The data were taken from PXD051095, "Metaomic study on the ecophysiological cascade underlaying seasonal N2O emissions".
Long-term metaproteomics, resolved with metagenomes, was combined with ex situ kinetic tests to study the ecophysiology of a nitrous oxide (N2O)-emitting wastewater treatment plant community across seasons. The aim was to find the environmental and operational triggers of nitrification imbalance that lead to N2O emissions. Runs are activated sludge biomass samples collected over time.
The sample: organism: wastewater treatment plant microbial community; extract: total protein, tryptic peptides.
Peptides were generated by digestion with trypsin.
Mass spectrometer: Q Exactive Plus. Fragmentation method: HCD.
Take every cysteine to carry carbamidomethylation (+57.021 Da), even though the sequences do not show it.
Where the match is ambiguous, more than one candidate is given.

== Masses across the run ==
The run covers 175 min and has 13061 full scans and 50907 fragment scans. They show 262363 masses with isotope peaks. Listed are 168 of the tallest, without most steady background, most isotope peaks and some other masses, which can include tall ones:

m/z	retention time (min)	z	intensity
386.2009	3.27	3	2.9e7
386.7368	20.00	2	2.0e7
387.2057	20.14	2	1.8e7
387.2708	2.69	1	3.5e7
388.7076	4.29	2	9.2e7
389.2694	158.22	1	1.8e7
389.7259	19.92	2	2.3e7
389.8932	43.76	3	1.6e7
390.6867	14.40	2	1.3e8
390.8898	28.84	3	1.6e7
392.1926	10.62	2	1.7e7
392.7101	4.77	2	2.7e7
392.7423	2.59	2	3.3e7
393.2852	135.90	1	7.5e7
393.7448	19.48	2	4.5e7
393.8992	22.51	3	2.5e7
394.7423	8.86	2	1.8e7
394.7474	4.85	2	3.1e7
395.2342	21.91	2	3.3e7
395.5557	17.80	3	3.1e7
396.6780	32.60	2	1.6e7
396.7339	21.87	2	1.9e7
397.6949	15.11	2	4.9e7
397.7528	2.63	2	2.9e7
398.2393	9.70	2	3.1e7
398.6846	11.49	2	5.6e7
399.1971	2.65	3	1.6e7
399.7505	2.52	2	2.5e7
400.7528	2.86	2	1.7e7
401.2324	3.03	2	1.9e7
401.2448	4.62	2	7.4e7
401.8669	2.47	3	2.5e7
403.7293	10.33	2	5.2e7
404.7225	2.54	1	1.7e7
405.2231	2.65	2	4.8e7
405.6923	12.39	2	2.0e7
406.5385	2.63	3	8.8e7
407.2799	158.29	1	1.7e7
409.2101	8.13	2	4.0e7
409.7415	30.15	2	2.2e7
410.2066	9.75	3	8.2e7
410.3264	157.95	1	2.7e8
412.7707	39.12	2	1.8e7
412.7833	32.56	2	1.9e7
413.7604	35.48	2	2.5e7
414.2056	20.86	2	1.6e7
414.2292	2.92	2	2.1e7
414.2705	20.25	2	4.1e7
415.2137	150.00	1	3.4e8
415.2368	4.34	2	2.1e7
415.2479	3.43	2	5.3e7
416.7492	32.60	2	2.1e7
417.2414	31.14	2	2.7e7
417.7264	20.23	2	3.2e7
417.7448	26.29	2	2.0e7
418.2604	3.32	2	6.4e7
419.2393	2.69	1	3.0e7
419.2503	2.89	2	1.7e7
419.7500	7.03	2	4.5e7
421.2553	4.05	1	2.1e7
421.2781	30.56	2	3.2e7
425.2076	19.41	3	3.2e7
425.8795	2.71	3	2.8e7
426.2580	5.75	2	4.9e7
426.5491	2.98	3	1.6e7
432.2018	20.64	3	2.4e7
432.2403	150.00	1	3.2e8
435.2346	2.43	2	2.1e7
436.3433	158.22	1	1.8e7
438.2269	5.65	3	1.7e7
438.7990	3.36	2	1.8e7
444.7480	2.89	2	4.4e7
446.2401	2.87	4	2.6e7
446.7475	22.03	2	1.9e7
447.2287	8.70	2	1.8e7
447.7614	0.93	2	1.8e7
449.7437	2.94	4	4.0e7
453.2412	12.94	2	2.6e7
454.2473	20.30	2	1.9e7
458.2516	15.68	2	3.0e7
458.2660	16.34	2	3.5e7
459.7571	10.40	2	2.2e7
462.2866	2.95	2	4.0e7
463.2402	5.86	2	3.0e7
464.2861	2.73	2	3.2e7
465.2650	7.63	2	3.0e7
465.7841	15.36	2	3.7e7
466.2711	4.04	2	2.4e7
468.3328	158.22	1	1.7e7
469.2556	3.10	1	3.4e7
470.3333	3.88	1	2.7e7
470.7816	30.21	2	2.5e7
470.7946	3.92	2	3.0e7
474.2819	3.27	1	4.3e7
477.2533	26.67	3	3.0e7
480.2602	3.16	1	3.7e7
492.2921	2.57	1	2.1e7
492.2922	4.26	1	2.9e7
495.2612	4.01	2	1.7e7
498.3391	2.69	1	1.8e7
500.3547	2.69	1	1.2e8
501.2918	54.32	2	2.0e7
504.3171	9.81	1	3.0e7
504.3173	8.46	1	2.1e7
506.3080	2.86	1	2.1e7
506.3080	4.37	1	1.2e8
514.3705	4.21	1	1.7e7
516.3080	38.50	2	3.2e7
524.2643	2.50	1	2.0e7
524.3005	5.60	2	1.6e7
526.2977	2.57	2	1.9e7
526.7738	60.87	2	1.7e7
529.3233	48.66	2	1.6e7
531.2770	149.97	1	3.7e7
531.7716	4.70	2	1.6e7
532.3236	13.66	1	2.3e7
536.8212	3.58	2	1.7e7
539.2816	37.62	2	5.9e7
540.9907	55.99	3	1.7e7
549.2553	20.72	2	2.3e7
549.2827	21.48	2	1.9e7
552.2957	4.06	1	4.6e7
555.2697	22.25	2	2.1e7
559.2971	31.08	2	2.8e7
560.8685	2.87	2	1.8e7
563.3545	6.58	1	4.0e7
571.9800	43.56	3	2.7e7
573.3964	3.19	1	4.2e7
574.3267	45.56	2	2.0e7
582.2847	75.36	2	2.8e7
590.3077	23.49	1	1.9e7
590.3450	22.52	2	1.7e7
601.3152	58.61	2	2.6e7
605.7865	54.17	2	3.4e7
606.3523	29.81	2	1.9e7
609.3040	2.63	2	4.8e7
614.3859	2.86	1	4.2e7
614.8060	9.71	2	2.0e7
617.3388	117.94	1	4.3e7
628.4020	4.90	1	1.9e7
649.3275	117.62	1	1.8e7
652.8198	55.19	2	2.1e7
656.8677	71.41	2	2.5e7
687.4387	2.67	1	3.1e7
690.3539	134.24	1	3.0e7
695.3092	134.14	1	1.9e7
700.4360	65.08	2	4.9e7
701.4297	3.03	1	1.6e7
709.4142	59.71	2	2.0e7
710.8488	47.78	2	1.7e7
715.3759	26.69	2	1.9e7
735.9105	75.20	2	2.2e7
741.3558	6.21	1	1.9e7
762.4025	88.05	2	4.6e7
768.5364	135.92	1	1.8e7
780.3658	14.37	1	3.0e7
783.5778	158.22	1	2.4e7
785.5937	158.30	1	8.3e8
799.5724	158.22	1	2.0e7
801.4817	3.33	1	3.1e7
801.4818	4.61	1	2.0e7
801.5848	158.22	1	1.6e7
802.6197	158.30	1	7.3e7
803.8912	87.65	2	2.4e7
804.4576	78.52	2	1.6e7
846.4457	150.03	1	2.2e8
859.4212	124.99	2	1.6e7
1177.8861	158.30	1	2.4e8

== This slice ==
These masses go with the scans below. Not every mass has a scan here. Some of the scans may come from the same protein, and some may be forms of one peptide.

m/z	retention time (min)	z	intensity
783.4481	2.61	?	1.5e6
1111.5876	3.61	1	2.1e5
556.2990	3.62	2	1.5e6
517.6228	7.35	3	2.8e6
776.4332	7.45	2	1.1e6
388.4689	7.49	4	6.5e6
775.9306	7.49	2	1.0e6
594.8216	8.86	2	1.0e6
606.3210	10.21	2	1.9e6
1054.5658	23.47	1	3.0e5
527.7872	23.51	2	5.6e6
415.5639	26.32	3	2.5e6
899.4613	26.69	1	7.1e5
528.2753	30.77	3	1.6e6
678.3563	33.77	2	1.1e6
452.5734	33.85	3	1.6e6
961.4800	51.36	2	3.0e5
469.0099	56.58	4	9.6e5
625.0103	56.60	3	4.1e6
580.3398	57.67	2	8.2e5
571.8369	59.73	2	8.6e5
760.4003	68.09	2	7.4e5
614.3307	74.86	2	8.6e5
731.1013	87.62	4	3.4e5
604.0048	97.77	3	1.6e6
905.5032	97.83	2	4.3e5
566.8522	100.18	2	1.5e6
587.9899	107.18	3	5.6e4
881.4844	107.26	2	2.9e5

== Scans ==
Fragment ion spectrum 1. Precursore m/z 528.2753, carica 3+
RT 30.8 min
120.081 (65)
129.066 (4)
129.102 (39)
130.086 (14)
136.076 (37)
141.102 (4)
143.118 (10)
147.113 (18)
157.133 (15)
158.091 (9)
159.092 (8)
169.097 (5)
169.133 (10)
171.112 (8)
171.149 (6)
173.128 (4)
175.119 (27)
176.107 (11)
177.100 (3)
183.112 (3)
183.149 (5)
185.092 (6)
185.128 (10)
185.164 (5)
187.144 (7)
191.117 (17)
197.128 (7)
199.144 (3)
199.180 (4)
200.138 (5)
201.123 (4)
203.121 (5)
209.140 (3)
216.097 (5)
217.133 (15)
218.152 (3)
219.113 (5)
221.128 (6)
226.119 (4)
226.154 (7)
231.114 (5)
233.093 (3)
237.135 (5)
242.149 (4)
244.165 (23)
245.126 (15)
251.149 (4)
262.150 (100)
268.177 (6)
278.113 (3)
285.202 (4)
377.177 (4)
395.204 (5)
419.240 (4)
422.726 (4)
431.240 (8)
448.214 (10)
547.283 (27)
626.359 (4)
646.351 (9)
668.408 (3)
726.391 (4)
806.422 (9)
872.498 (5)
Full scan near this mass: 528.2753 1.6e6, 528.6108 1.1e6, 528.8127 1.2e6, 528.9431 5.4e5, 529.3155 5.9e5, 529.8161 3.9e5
ID: KRPFYNMVVADSR
Conf.: 0.99
Interpreted peaks:
- y1, 175.12
- y2, 262.15
- y3, 377.18
- y4, 448.21
- y5, 547.28
- y6, 646.35
- b2, 285.20
- b6, 806.42
- y1-NH3, 158.09
- y2-NH3, 245.13
- y4-NH3²⁺, 216.10
- b2-NH3, 268.18
- b6-NH3²⁺, 395.20
- internal VA-CO, 143.12
- internal VA, 171.11
- internal VV-CO, 171.15
- internal VV, 199.14
- internal MV-CO, 203.12
- internal MV, 231.11
- internal YN, 278.11
- imm(F), 120.08
- imm(Y), 136.08

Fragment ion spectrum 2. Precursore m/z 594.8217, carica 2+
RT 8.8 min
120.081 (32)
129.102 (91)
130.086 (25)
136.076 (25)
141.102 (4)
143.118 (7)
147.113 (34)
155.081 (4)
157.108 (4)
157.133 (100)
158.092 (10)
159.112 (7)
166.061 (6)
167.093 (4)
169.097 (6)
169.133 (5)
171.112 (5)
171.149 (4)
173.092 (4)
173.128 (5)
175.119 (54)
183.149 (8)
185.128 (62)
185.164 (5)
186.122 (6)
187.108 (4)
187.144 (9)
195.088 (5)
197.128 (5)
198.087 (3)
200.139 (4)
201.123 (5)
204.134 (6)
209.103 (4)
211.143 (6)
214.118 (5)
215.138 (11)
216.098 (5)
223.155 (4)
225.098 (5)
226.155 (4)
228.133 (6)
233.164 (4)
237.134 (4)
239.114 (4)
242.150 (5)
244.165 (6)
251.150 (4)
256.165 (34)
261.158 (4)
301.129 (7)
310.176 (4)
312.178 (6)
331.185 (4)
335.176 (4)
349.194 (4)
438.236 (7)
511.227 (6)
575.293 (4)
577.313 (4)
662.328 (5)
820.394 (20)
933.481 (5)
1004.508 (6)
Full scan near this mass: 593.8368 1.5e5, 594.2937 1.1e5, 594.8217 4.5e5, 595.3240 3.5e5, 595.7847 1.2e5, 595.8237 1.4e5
ID: AIAIGTSHGAYK
Conf.: 0.99
Interpreted peaks:
- y1, 147.11
- y2, 310.18
- y4, 438.24
- y5, 575.29
- y6, 662.33
- y8, 820.39
- y9, 933.48
- y10, 1004.51
- b2, 185.13
- b3, 256.17
- y1-H2O, 129.10
- y1-NH3, 130.09
- a2, 157.13
- internal IG-CO, 143.12
- internal HG-CO, 167.09
- internal IG, 171.11
- internal HG, 195.09
- internal SH, 225.10
- internal AIG, 242.15
- imm(Y), 136.08

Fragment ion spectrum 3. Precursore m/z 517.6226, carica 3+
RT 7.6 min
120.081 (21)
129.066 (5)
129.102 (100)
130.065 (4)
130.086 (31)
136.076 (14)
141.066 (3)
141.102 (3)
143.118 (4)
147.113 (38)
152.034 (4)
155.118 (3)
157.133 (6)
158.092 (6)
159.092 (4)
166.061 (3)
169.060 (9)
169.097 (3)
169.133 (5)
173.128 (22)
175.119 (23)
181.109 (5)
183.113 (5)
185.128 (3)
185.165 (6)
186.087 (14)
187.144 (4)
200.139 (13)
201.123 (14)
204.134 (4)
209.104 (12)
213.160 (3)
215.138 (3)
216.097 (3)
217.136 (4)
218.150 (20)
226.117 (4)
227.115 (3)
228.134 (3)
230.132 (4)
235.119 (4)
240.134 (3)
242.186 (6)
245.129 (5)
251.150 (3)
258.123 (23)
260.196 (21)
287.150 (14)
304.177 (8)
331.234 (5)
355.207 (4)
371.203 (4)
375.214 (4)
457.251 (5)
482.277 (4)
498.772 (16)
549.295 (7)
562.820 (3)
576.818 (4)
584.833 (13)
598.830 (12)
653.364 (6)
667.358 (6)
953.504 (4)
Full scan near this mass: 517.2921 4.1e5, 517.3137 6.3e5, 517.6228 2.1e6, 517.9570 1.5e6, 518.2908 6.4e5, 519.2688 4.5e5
ID: FRAPVRPGDTVHAK
Conf.: 0.99
Interpreted peaks:
- y1, 147.11
- y2, 218.15
- y3, 355.21
- b2, 304.18
- b3, 375.21
- b9²⁺, 498.77
- b10²⁺, 549.30
- b11²⁺, 598.83
- b12²⁺, 667.36
- y1-H2O, 129.10
- y1-NH3, 130.09
- y2-H2O, 200.14
- y2-NH3, 201.12
- b2-NH3, 287.15
- imm(F), 120.08

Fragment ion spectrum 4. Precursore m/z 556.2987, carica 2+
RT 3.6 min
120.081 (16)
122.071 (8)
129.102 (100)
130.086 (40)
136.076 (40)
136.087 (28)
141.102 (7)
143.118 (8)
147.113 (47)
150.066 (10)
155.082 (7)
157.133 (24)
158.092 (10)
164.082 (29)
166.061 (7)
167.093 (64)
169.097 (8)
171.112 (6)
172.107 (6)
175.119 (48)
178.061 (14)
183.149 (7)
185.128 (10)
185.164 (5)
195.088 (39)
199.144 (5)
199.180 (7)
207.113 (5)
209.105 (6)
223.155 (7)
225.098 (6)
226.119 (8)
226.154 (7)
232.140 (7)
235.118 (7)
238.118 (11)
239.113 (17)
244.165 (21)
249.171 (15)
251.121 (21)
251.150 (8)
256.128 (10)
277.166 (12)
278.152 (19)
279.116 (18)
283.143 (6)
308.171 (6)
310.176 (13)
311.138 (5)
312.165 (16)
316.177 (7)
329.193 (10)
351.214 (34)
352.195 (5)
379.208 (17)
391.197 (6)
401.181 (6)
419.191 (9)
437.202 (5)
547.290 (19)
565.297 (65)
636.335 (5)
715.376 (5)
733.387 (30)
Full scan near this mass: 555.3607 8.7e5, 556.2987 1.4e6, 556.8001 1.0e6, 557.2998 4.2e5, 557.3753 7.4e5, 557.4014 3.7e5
ID: ALGHPAPGTYK
Conf.: 0.95
Interpreted peaks:
- y1, 147.11
- y2, 310.18
- y5, 565.30
- y6, 636.34
- y7, 733.39
- b2, 185.13
- b4, 379.21
- y1-H2O, 129.10
- y1-NH3, 130.09
- y7-H2O, 715.38
- a2, 157.13
- a4, 351.21
- internal APG, 226.12
- internal PGT-H2O, 238.12
- internal PGT, 256.13
- internal LGH, 308.17
- internal PGTY, 419.19
- imm(Y), 136.08

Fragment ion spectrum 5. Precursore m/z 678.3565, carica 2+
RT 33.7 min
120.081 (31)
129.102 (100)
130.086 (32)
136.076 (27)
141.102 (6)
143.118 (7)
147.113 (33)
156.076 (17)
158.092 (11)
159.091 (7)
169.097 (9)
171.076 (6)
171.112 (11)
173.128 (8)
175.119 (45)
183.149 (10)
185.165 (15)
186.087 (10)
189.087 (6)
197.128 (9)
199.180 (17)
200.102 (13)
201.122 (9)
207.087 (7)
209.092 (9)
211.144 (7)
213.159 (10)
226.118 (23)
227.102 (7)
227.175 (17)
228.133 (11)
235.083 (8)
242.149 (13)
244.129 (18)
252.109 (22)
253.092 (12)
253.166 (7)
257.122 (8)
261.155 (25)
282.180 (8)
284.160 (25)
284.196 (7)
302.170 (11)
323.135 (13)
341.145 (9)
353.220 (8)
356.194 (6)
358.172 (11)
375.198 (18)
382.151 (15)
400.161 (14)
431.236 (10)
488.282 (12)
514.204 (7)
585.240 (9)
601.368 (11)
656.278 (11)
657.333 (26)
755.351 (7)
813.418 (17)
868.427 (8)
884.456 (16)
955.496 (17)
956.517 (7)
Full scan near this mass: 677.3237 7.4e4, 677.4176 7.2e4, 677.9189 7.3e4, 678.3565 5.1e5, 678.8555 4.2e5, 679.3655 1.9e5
ID: FDHNAAVLLNNK
Conf.: 0.99
Interpreted peaks:
- y1, 147.11
- y2, 261.16
- y3, 375.20
- y4, 488.28
- y5, 601.37
- b3, 400.16
- b4, 514.20
- b5, 585.24
- b6, 656.28
- b7, 755.35
- b8, 868.43
- y1-H2O, 129.10
- y1-NH3, 130.09
- y2-NH3, 244.13
- y3-NH3, 358.17
- b3-H2O, 382.15
- internal AAV, 242.15
- internal NAA, 257.12
- internal AVL, 284.20
- internal NAAV, 356.19
- imm(F), 120.08

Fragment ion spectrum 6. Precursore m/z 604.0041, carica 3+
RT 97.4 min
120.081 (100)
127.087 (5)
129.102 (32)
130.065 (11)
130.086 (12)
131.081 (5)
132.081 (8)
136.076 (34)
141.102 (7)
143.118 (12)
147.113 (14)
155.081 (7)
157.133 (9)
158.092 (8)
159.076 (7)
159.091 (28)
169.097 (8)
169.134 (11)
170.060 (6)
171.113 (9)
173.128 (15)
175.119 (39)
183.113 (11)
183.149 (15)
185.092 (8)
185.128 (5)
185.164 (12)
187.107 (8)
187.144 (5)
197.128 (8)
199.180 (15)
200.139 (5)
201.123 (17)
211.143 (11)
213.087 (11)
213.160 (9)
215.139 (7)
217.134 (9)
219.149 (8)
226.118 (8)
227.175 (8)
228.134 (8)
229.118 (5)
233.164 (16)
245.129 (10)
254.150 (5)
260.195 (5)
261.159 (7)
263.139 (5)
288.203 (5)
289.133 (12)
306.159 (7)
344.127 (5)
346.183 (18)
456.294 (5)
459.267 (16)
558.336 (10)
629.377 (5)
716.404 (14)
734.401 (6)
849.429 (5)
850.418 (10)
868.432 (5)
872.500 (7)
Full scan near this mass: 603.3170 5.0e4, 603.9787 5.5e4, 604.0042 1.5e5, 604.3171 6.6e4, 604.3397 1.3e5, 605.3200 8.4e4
ID: IAHGMLSASLISAVLGNR
Conf.: 0.90
Interpreted peaks:
- y1, 175.12
- y3, 346.18
- y4, 459.27
- y5, 558.34
- y6, 629.38
- y7, 716.40
- b2, 185.13
- b9, 868.43
- y1-NH3, 158.09
- b9-H2O, 850.42
- a2, 157.13

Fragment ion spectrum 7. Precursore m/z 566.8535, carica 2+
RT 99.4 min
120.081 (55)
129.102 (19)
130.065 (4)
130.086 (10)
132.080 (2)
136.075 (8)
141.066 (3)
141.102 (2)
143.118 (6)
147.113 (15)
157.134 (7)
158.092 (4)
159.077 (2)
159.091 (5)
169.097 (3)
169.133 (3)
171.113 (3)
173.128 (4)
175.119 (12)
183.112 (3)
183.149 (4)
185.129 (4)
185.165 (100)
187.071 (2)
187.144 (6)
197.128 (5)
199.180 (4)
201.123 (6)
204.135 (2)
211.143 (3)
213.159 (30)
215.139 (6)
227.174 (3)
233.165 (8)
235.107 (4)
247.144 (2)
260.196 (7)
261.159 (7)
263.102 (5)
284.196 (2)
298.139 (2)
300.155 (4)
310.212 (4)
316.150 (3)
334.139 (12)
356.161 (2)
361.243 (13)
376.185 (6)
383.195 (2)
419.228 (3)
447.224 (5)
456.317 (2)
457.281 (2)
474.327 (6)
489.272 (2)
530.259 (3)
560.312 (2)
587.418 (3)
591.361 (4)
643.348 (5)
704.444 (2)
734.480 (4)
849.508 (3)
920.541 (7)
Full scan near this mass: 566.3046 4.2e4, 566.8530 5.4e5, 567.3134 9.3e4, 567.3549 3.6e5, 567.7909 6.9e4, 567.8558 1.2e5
ID: VLADFILTLK
Conf.: 0.99
Interpreted peaks:
- y1, 147.11
- y2, 260.20
- y3, 361.24
- y4, 474.33
- y6, 734.48
- y7, 849.51
- y8, 920.54
- b2, 213.16
- b3, 284.20
- y1-H2O, 129.10
- y1-NH3, 130.09
- y4-H2O, 456.32
- a2, 185.17
- internal LA-CO, 157.13
- internal AD-CO, 159.08
- internal LA, 185.13
- internal AD, 187.07
- internal LT-CO, 187.14
- internal LT-H2O, 197.13
- internal IL-CO, 199.18
- internal LT, 215.14
- internal IL, 227.17
- internal FI-CO, 233.17
- internal DF-CO, 235.11
- internal FI, 261.16
- internal DF, 263.10
- internal LAD, 300.16
- internal ADF, 334.14
- internal DFI, 376.19
- internal LADF, 447.22
- internal DFIL, 489.27
- imm(F), 120.08

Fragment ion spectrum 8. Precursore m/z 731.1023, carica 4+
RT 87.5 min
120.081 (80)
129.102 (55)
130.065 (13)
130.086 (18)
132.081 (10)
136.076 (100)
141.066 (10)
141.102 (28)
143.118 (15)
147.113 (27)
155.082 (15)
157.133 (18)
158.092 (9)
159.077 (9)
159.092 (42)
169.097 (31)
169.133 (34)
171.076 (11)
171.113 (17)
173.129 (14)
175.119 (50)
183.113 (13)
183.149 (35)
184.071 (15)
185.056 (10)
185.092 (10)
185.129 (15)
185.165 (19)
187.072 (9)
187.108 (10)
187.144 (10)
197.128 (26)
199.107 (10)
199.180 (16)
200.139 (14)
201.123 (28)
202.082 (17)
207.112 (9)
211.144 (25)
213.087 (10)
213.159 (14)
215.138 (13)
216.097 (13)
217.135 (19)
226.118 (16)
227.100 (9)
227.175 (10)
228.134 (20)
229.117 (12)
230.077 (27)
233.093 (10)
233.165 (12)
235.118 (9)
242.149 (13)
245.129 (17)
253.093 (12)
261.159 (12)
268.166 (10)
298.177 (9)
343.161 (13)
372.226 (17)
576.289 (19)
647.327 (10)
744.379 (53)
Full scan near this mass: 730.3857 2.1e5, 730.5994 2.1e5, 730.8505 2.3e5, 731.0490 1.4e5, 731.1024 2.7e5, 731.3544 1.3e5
ID: NDLNTSDMHPFIHPLSAAVDPAWQSR picked at isotope +2
Conf.: 0.55
Interpreted peaks:
- y1, 175.12
- y4, 576.29
- y5, 647.33
- y6, 744.38
- b2, 230.08
- b3, 343.16
- y1-NH3, 158.09
- a2, 202.08
- internal AAV, 242.15
- internal PLS, 298.18
- imm(F), 120.08
- imm(W), 159.09

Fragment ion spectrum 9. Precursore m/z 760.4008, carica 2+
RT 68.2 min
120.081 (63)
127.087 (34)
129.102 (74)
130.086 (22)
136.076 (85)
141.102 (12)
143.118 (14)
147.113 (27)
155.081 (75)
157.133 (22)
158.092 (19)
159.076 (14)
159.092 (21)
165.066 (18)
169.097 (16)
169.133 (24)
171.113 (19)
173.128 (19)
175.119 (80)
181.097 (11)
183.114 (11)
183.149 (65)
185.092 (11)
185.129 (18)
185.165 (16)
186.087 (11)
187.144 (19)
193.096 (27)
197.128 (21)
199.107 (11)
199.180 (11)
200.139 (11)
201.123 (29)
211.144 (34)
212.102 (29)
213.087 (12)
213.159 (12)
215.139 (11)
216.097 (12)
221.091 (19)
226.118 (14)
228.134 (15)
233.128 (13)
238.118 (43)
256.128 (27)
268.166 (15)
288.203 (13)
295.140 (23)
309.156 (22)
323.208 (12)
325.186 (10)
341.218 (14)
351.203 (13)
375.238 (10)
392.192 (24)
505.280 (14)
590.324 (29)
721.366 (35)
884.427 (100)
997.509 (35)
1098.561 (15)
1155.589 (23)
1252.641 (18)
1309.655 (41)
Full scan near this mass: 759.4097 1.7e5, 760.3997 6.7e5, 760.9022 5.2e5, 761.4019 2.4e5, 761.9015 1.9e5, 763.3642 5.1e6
ID: LPGPGTIYMSQSLR
Conf.: 0.99
Interpreted peaks:
- y1, 175.12
- y2, 288.20
- y3, 375.24
- y5, 590.32
- y6, 721.37
- y7, 884.43
- y8, 997.51
- y9, 1098.56
- y10, 1155.59
- y11, 1252.64
- y12, 1309.66
- b2, 211.14
- b3, 268.17
- y1-NH3, 158.09
- b6-H2O, 505.28
- a2, 183.15
- internal GPG, 212.10
- internal PGT-H2O, 238.12
- internal PGT, 256.13
- internal PGPG, 309.16
- imm(Y), 136.08

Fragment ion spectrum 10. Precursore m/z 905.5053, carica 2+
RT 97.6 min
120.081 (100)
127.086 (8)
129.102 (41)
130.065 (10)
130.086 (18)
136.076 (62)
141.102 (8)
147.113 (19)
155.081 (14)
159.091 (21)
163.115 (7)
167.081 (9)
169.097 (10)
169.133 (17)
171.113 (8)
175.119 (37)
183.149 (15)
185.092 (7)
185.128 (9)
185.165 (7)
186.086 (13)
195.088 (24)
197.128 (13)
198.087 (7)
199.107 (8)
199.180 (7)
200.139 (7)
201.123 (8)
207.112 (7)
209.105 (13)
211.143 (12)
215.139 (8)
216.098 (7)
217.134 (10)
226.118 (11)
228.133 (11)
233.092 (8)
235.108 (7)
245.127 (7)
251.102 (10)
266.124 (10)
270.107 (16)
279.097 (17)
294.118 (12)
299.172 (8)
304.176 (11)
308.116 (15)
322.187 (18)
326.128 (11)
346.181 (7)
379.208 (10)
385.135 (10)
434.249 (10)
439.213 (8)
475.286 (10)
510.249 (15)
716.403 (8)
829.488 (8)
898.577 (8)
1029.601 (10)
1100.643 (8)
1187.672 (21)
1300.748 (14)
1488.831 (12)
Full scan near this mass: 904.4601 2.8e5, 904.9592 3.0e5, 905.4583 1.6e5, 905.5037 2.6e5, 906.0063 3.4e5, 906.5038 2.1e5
Same neutral mass as scan 6, in a different charge state and at about the same time. The peaks in common include that scan's b2, y1, y3 and y7.
ID: IAHGMLSASLISAVLGNR
Conf.: 0.99
Interpreted peaks:
- y1, 175.12
- y3, 346.18
- y7, 716.40
- y8, 829.49
- y10, 1029.60
- y11, 1100.64
- y12, 1187.67
- y13, 1300.75
- y15, 1488.83
- b2, 185.13
- b3, 322.19
- b4, 379.21
- b5, 510.25
- b3-H2O, 304.18
- internal AHG, 266.12
- internal HGM, 326.13
- internal HGML, 439.21

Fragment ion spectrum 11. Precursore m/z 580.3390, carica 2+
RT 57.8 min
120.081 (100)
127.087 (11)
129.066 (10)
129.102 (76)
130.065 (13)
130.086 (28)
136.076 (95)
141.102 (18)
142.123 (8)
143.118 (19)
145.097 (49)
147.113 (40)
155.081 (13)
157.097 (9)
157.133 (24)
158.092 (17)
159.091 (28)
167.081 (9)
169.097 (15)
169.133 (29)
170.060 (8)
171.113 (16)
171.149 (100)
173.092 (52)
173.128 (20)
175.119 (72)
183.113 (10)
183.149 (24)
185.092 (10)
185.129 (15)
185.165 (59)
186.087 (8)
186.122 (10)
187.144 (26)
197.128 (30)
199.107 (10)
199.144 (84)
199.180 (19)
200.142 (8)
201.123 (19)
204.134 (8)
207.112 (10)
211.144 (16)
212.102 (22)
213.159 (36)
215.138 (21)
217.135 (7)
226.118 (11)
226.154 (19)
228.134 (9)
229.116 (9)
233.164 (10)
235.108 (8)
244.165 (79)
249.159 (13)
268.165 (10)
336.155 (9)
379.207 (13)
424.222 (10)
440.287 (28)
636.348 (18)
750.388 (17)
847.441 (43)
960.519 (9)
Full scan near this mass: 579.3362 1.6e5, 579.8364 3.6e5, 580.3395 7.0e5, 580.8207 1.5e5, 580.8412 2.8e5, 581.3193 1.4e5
ID: VVLPNGSIGFR picked at isotope +1
Conf.: 0.99
Interpreted peaks:
- y1, 175.12
- y3, 379.21
- y6, 636.35
- y7, 750.39
- y8, 847.44
- y8²⁺, 424.22
- y9, 960.52
- b2, 199.14
- y1-NH3, 158.09
- a2, 171.15
- imm(F), 120.08

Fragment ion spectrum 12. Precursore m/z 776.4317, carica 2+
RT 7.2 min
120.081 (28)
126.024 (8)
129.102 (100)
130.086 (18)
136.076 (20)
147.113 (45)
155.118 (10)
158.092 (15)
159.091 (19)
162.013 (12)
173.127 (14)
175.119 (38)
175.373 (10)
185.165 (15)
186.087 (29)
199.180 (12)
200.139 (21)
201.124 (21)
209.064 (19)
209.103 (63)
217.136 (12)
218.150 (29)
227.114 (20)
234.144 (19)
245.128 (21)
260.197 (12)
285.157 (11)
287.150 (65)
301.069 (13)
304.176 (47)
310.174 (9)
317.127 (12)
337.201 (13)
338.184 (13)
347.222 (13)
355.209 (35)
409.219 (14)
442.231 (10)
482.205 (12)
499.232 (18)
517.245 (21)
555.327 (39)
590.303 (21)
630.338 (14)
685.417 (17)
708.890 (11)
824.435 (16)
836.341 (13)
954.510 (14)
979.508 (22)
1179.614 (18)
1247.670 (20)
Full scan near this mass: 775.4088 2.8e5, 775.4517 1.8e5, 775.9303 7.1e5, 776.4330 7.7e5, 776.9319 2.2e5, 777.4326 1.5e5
ID: FRAPVRPGDTVHAK picked at isotope +1
Conf.: 0.90
Interpreted peaks:
- y1, 147.11
- y2, 218.15
- y3, 355.21
- y5, 555.33
- b2, 304.18
- y1-H2O, 129.10
- y1-NH3, 130.09
- y2-H2O, 200.14
- y2-NH3, 201.12
- y3-H2O, 337.20
- y3-NH3, 338.18
- b2-NH3, 287.15
- b9-NH3, 979.51
- a3, 347.22
- internal TVHA, 409.22
- imm(F), 120.08

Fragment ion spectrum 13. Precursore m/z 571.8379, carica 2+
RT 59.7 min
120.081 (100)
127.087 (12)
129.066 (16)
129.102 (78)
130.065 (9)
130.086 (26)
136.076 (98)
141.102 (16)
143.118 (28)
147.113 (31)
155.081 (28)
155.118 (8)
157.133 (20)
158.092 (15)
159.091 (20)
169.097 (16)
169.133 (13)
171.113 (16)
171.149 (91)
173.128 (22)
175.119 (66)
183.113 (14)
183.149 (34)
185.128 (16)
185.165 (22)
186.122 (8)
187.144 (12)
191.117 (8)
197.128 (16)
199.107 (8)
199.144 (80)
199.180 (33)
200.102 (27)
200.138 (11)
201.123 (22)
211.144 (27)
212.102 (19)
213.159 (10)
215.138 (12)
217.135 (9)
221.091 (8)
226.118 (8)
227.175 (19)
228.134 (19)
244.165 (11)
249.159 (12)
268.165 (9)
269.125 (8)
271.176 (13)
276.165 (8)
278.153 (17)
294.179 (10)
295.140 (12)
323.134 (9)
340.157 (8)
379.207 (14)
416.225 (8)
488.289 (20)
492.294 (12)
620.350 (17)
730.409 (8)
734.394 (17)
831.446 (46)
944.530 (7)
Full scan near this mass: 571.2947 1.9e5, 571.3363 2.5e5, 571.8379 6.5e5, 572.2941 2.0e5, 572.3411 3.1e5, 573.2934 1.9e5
ID: VVLPNGAIGFR
Conf.: 0.99
Interpreted peaks:
- y1, 175.12
- y3, 379.21
- y4, 492.29
- y6, 620.35
- y7, 734.39
- y8, 831.45
- y8²⁺, 416.23
- y9, 944.53
- b2, 199.14
- y1-NH3, 158.09
- a2, 171.15
- internal PNG, 269.13
- imm(F), 120.08

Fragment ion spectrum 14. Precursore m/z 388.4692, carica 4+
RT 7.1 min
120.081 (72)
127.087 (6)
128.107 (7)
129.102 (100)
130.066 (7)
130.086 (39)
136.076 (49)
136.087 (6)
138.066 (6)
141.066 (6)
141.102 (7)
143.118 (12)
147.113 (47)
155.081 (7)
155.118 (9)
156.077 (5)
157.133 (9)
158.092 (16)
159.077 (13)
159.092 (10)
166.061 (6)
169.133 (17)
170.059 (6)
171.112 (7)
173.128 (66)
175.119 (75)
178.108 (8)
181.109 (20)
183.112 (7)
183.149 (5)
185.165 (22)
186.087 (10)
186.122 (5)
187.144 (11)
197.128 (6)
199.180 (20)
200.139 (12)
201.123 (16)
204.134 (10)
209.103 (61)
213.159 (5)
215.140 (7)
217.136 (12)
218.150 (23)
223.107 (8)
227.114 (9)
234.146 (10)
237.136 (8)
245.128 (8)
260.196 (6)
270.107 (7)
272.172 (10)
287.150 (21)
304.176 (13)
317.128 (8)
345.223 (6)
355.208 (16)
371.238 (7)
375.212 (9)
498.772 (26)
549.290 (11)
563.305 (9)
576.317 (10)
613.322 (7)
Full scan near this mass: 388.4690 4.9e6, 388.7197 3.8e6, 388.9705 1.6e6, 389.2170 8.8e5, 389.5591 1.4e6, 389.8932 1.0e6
Same neutral mass as scan 3, in a different charge state and at about the same time. Shared peaks include that scan's b2, b3, b9²⁺, b10²⁺, y1, y2 and y3.
ID: FRAPVRPGDTVHAK
Conf.: 0.99
Interpreted peaks:
- y1, 147.11
- y2, 218.15
- y3, 355.21
- y3²⁺, 178.11
- b2, 304.18
- b3, 375.21
- b9²⁺, 498.77
- b10²⁺, 549.29
- y1-H2O, 129.10
- y1-NH3, 130.09
- y2-H2O, 200.14
- y2-NH3, 201.12
- b2-NH3, 287.15
- internal PGD, 270.11
- imm(F), 120.08

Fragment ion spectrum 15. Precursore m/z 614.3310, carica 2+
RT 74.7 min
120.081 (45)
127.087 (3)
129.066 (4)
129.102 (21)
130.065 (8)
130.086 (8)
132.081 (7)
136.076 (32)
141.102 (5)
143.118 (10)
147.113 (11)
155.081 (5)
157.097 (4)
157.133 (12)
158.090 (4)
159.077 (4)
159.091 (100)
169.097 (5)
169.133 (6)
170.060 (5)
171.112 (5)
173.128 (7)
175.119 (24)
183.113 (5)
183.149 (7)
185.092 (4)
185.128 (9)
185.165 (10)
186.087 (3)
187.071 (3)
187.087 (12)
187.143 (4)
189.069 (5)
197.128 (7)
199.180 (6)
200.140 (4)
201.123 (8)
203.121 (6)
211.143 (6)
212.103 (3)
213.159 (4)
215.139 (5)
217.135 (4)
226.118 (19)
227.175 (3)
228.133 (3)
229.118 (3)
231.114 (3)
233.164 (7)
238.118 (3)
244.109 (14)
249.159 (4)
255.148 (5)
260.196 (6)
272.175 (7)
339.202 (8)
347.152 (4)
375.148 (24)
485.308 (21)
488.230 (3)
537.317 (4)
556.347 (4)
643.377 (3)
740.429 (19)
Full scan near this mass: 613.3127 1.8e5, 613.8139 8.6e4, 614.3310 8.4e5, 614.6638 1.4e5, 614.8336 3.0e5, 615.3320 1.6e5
ID: MGWLPSAPQLK
Conf.: 0.99
Interpreted peaks:
- y1, 147.11
- y2, 260.20
- y4, 485.31
- y5, 556.35
- y6, 643.38
- y7, 740.43
- b2, 189.07
- b3, 375.15
- b4, 488.23
- y1-H2O, 129.10
- y1-NH3, 130.09
- a3, 347.15
- internal PQL, 339.20
- imm(W), 159.09

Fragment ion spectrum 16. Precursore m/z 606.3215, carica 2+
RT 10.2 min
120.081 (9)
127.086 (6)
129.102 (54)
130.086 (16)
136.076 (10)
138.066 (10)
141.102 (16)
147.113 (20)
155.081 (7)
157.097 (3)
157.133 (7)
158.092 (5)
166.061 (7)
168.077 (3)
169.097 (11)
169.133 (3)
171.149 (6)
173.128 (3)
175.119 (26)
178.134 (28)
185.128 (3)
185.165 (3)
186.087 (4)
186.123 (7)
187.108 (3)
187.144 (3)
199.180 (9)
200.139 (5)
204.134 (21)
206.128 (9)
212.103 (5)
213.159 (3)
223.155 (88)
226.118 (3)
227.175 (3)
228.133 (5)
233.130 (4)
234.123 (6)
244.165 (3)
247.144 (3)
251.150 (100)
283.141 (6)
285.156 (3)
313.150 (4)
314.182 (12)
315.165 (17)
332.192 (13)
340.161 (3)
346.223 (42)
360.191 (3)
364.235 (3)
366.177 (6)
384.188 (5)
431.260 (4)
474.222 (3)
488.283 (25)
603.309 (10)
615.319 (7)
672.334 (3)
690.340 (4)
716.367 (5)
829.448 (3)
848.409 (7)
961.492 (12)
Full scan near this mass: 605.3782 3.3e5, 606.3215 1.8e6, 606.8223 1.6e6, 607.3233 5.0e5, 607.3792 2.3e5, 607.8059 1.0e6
ID: HLLGTSN[Deamidated]GVQGK
Conf.: 0.99
Interpreted peaks:
- y1, 147.11
- y2, 204.13
- y3, 332.19
- y4, 431.26
- y5, 488.28
- y6, 603.31
- y7, 690.34
- y9, 848.41
- y10, 961.49
- b2, 251.15
- b3, 364.24
- y1-H2O, 129.10
- y1-NH3, 130.09
- y2-H2O, 186.12
- y2-NH3, 187.11
- y3-H2O, 314.18
- y3-NH3, 315.17
- y7-H2O, 672.33
- b3-H2O, 346.22
- a2, 223.16
- internal GV, 157.10
- internal QG-CO, 158.09
- internal QG, 186.09
- internal LL-CO, 199.18
- internal VQ-CO, 200.14
- internal LL, 227.18
- internal VQ, 228.13
- internal GVQ, 285.16

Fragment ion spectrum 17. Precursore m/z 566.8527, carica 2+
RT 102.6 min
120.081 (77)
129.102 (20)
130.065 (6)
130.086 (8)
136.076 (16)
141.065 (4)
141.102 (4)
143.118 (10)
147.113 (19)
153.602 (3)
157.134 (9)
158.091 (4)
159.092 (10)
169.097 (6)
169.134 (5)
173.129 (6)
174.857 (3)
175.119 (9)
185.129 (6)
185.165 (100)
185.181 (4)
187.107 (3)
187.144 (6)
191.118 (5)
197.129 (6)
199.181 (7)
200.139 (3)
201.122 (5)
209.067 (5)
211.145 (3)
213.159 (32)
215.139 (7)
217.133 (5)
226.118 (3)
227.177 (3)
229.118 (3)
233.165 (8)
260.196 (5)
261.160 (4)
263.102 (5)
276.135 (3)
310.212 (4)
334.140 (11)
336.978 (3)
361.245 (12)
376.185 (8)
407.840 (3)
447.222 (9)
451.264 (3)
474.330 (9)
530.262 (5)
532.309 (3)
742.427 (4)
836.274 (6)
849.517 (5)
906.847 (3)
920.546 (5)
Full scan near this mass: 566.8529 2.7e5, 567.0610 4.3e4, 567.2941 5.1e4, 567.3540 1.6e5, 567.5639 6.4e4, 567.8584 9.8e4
Same precursor as scan 7, but 3 min later. The peaks in common include that scan's b2, y1, y2, y3, y4, y7 and y8.
ID: VLADFILTLK
Conf.: 0.99
Interpreted peaks:
- y1, 147.11
- y2, 260.20
- y3, 361.25
- y4, 474.33
- y7, 849.52
- y8, 920.55
- b2, 213.16
- y1-H2O, 129.10
- y1-NH3, 130.09
- a2, 185.17
- internal LA-CO, 157.13
- internal LA, 185.13
- internal LT-CO, 187.14
- internal LT-H2O, 197.13
- internal IL-CO, 199.18
- internal LT, 215.14
- internal IL, 227.18
- internal FI-CO, 233.17
- internal FI, 261.16
- internal DF, 263.10
- internal ADF, 334.14
- internal DFI, 376.19
- internal LADF, 447.22
- imm(F), 120.08

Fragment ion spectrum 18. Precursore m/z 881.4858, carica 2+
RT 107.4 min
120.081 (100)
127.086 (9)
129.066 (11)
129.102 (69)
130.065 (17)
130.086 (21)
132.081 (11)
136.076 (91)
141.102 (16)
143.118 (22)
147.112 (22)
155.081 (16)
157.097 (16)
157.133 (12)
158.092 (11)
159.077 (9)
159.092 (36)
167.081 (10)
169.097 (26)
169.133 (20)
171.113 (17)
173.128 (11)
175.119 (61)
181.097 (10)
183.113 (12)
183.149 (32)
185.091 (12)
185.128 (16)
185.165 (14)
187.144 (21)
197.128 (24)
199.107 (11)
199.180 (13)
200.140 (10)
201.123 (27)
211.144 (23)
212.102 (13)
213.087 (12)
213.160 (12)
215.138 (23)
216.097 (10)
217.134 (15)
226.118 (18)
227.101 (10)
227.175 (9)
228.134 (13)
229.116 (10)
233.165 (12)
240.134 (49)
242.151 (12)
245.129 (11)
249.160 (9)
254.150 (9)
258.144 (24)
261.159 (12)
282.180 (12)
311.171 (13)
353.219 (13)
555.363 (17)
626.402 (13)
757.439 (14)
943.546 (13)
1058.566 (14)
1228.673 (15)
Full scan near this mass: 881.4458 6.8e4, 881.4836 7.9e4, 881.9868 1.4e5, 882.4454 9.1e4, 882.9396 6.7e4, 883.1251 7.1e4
ID: GVTLYGIDSVMAPLAVR
Conf.: 0.90
Interpreted peaks:
- y1, 175.12
- y5, 555.36
- y6, 626.40
- y7, 757.44
- y9, 943.55
- y10, 1058.57
- y12, 1228.67
- b2, 157.10
- b3, 258.14
- y1-NH3, 158.09
- b3-H2O, 240.13
- b4-H2O, 353.22
- a2, 129.10
- internal APL, 282.18
- imm(Y), 136.08

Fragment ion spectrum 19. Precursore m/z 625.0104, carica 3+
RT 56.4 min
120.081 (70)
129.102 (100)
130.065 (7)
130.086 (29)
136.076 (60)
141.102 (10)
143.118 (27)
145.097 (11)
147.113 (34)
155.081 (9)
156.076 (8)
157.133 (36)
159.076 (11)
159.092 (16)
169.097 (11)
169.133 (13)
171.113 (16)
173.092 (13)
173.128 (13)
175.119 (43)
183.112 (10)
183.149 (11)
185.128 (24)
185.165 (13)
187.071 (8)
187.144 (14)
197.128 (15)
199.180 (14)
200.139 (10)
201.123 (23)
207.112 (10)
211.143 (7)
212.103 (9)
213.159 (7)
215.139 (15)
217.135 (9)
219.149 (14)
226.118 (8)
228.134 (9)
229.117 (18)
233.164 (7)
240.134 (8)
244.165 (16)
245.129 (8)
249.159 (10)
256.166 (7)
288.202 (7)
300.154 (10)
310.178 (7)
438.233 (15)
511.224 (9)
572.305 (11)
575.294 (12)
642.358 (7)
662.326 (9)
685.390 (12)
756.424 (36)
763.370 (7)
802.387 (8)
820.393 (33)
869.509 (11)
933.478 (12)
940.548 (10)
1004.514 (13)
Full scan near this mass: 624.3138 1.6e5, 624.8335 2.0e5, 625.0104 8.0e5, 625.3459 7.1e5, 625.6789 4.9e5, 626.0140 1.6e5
Compared with scan 2, this peptide measures about 684.38 Da heavier. Shared peaks include scan 2's y1, y2, y4, y5, y6, y8, y9 and y10. Shifted by that mass: scan 2's b2 to 869.51 (b9 here), b3 to 940.55 (b10 here).
ID: KTGVDALAIAIGTSHGAYK
Conf.: 0.99
Interpreted peaks:
- y1, 147.11
- y2, 310.18
- y4, 438.23
- y5, 575.29
- y6, 662.33
- y7, 763.37
- y8, 820.39
- y9, 933.48
- y10, 1004.51
- b6, 572.31
- b7, 685.39
- b8, 756.42
- b9, 869.51
- b10, 940.55
- y1-H2O, 129.10
- y1-NH3, 130.09
- y8-H2O, 802.39
- y13-H2O²⁺, 642.36
- internal ALA, 256.17
- internal DAL, 300.15
- imm(Y), 136.08

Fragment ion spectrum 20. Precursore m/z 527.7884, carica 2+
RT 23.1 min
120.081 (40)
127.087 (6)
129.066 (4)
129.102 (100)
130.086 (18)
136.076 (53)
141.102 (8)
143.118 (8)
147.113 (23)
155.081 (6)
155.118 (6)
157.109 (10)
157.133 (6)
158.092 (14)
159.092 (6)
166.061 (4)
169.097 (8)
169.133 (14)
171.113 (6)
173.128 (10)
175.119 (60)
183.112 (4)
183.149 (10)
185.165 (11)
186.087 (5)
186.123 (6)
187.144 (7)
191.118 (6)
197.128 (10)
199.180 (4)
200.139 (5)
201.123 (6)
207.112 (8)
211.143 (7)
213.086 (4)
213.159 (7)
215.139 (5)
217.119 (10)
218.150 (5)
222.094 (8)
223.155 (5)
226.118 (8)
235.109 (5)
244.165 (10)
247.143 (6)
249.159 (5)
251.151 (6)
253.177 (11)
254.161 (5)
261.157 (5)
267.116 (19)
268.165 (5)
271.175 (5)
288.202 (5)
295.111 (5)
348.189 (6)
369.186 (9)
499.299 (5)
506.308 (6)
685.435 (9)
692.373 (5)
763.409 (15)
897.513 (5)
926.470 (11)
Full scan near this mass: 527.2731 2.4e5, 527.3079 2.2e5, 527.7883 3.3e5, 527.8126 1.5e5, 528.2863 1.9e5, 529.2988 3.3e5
ID: KYAGEAFLR
Conf.: 0.99
Interpreted peaks:
- y1, 175.12
- y2, 288.20
- y4, 506.31
- y6, 692.37
- y7, 763.41
- y8, 926.47
- y1-H2O, 157.11
- y1-NH3, 158.09
- y2-NH3, 271.18
- imm(F), 120.08
- imm(Y), 136.08

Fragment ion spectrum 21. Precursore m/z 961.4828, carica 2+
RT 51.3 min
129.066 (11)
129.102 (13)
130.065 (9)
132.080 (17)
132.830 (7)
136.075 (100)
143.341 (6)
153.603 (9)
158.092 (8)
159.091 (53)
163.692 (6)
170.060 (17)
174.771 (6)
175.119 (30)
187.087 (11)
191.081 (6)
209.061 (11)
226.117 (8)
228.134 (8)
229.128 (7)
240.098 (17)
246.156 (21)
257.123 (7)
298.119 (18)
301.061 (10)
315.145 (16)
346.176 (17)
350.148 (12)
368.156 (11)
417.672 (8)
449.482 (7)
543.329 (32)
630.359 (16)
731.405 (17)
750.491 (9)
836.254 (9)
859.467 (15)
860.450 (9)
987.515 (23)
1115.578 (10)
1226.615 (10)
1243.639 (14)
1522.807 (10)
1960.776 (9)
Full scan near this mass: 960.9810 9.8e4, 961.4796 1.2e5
ID: LSYWQQQGAQTSPTVAR picked at isotope +1
Conf.: 0.99
Interpreted peaks:
- y1, 175.12
- y2, 246.16
- y5, 543.33
- y6, 630.36
- y7, 731.41
- y8, 859.47
- y10, 987.52
- y11, 1115.58
- y12, 1243.64
- y1-NH3, 158.09
- y2-NH3, 229.13
- y12-NH3, 1226.62
- b3-H2O, 346.18
- internal GA, 129.07
- internal QQ, 257.12
- internal WQ, 315.15
- internal YW, 350.15
- imm(Y), 136.08
- imm(W), 159.09

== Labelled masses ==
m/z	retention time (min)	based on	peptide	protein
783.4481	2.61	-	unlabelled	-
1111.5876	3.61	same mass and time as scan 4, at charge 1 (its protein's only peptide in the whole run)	ALGHPAPGTYK	dps2 (rests on one peptide)
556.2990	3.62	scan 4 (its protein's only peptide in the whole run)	ALGHPAPGTYK	dps2 (rests on one peptide)
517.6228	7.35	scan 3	FRAPVRPGDTVHAK	MaoC family dehydratase (A0ABX1TW70)
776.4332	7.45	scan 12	FRAPVRPGDTVHAK picked at isotope +1	MaoC family dehydratase (A0ABX1TW70)
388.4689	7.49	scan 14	FRAPVRPGDTVHAK	MaoC family dehydratase (A0ABX1TW70)
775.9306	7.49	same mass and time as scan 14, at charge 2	FRAPVRPGDTVHAK	MaoC family dehydratase (A0ABX1TW70)
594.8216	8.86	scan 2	AIAIGTSHGAYK	Fructose-1,6-bisphosphate aldolase (A0A1H5SH23)
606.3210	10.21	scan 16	HLLGTSN[Deamidated]GVQGK	nitrate reductase (quinone) (A0A5S4EMW6)
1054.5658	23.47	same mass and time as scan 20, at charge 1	KYAGEAFLR	Fructose-1,6-bisphosphate aldolase (A0A1H5SH23)
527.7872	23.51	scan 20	KYAGEAFLR	Fructose-1,6-bisphosphate aldolase (A0A1H5SH23)
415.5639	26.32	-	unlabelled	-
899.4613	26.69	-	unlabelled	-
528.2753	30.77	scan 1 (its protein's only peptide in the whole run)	KRPFYNMVVADSR	rpsP (rests on one peptide)
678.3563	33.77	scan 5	FDHNAAVLLNNK	rplN
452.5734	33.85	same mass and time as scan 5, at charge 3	FDHNAAVLLNNK	rplN
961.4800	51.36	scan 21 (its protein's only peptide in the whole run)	LSYWQQQGAQTSPTVAR picked at isotope +1	rpsP (rests on one peptide)
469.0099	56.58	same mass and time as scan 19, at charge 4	KTGVDALAIAIGTSHGAYK	Fructose-1,6-bisphosphate aldolase (A0A1H5SH23)
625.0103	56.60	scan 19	KTGVDALAIAIGTSHGAYK	Fructose-1,6-bisphosphate aldolase (A0A1H5SH23)
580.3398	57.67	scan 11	VVLPNGSIGFR picked at isotope +1	nitrate reductase (quinone) (A0A5S4EMW6)
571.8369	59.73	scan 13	VVLPNGAIGFR	a variant or close relative of nitrate reductase (quinone) (A0A5S4EMW6)
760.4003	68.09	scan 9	LPGPGTIYMSQSLR	a variant or close relative of MaoC family dehydratase (A0ABX1TW70)
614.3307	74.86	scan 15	MGWLPSAPQLK	a variant or close relative of nitrate reductase (quinone) (A0A5S4EMW6)
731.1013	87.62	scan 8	NDLNTSDMHPFIHPLSAAVDPAWQSR picked at isotope +2 (uncertain)	nitrate reductase (quinone) (A0A5S4EMW6), if the peptide is right
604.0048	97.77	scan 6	IAHGMLSASLISAVLGNR	MaoC family dehydratase (A0ABX1TW70)
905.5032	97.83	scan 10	IAHGMLSASLISAVLGNR	MaoC family dehydratase (A0ABX1TW70)
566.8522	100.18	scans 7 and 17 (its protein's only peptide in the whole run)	VLADFILTLK	Cytochrome c (A0A0S3AF59) (rests on one peptide)
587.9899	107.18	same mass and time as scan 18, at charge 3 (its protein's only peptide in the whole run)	GVTLYGIDSVMAPLAVR	Alcohol dehydrogenase (A0A5S4ETI4) (rests on one peptide)
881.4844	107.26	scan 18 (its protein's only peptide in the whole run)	GVTLYGIDSVMAPLAVR	Alcohol dehydrogenase (A0A5S4ETI4) (rests on one peptide)

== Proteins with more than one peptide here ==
- Scans 1 and 21: 2 peptides of Small ribosomal subunit protein bS16 (rpsP, A0A080LT65, Candidatus Accumulibacter). These scans cover residues 13-25 and 57-73 of its 85 residues.
- Scans 2, 19 and 20: 3 peptides of Fructose-1,6-bisphosphate aldolase (SAMN05216334_102191, A0A1H5SH23, Nitrosomonas ureae). These scans cover residues 55-63 and 184-202 of its 354 residues.
- Scans 3, 6, 9, 10, 12 and 14: 3 peptides of MaoC family dehydratase (E4Q23_06875, A0ABX1TW70, Candidatus Accumulibacter) or of its close relatives.
- Scans 11, 13, 15 and 16: 4 peptides of nitrate reductase (quinone) (ACCUM_4068, A0A5S4EMW6, Candidatus Accumulibacter) or of its close relatives. Scan 8 may belong here too.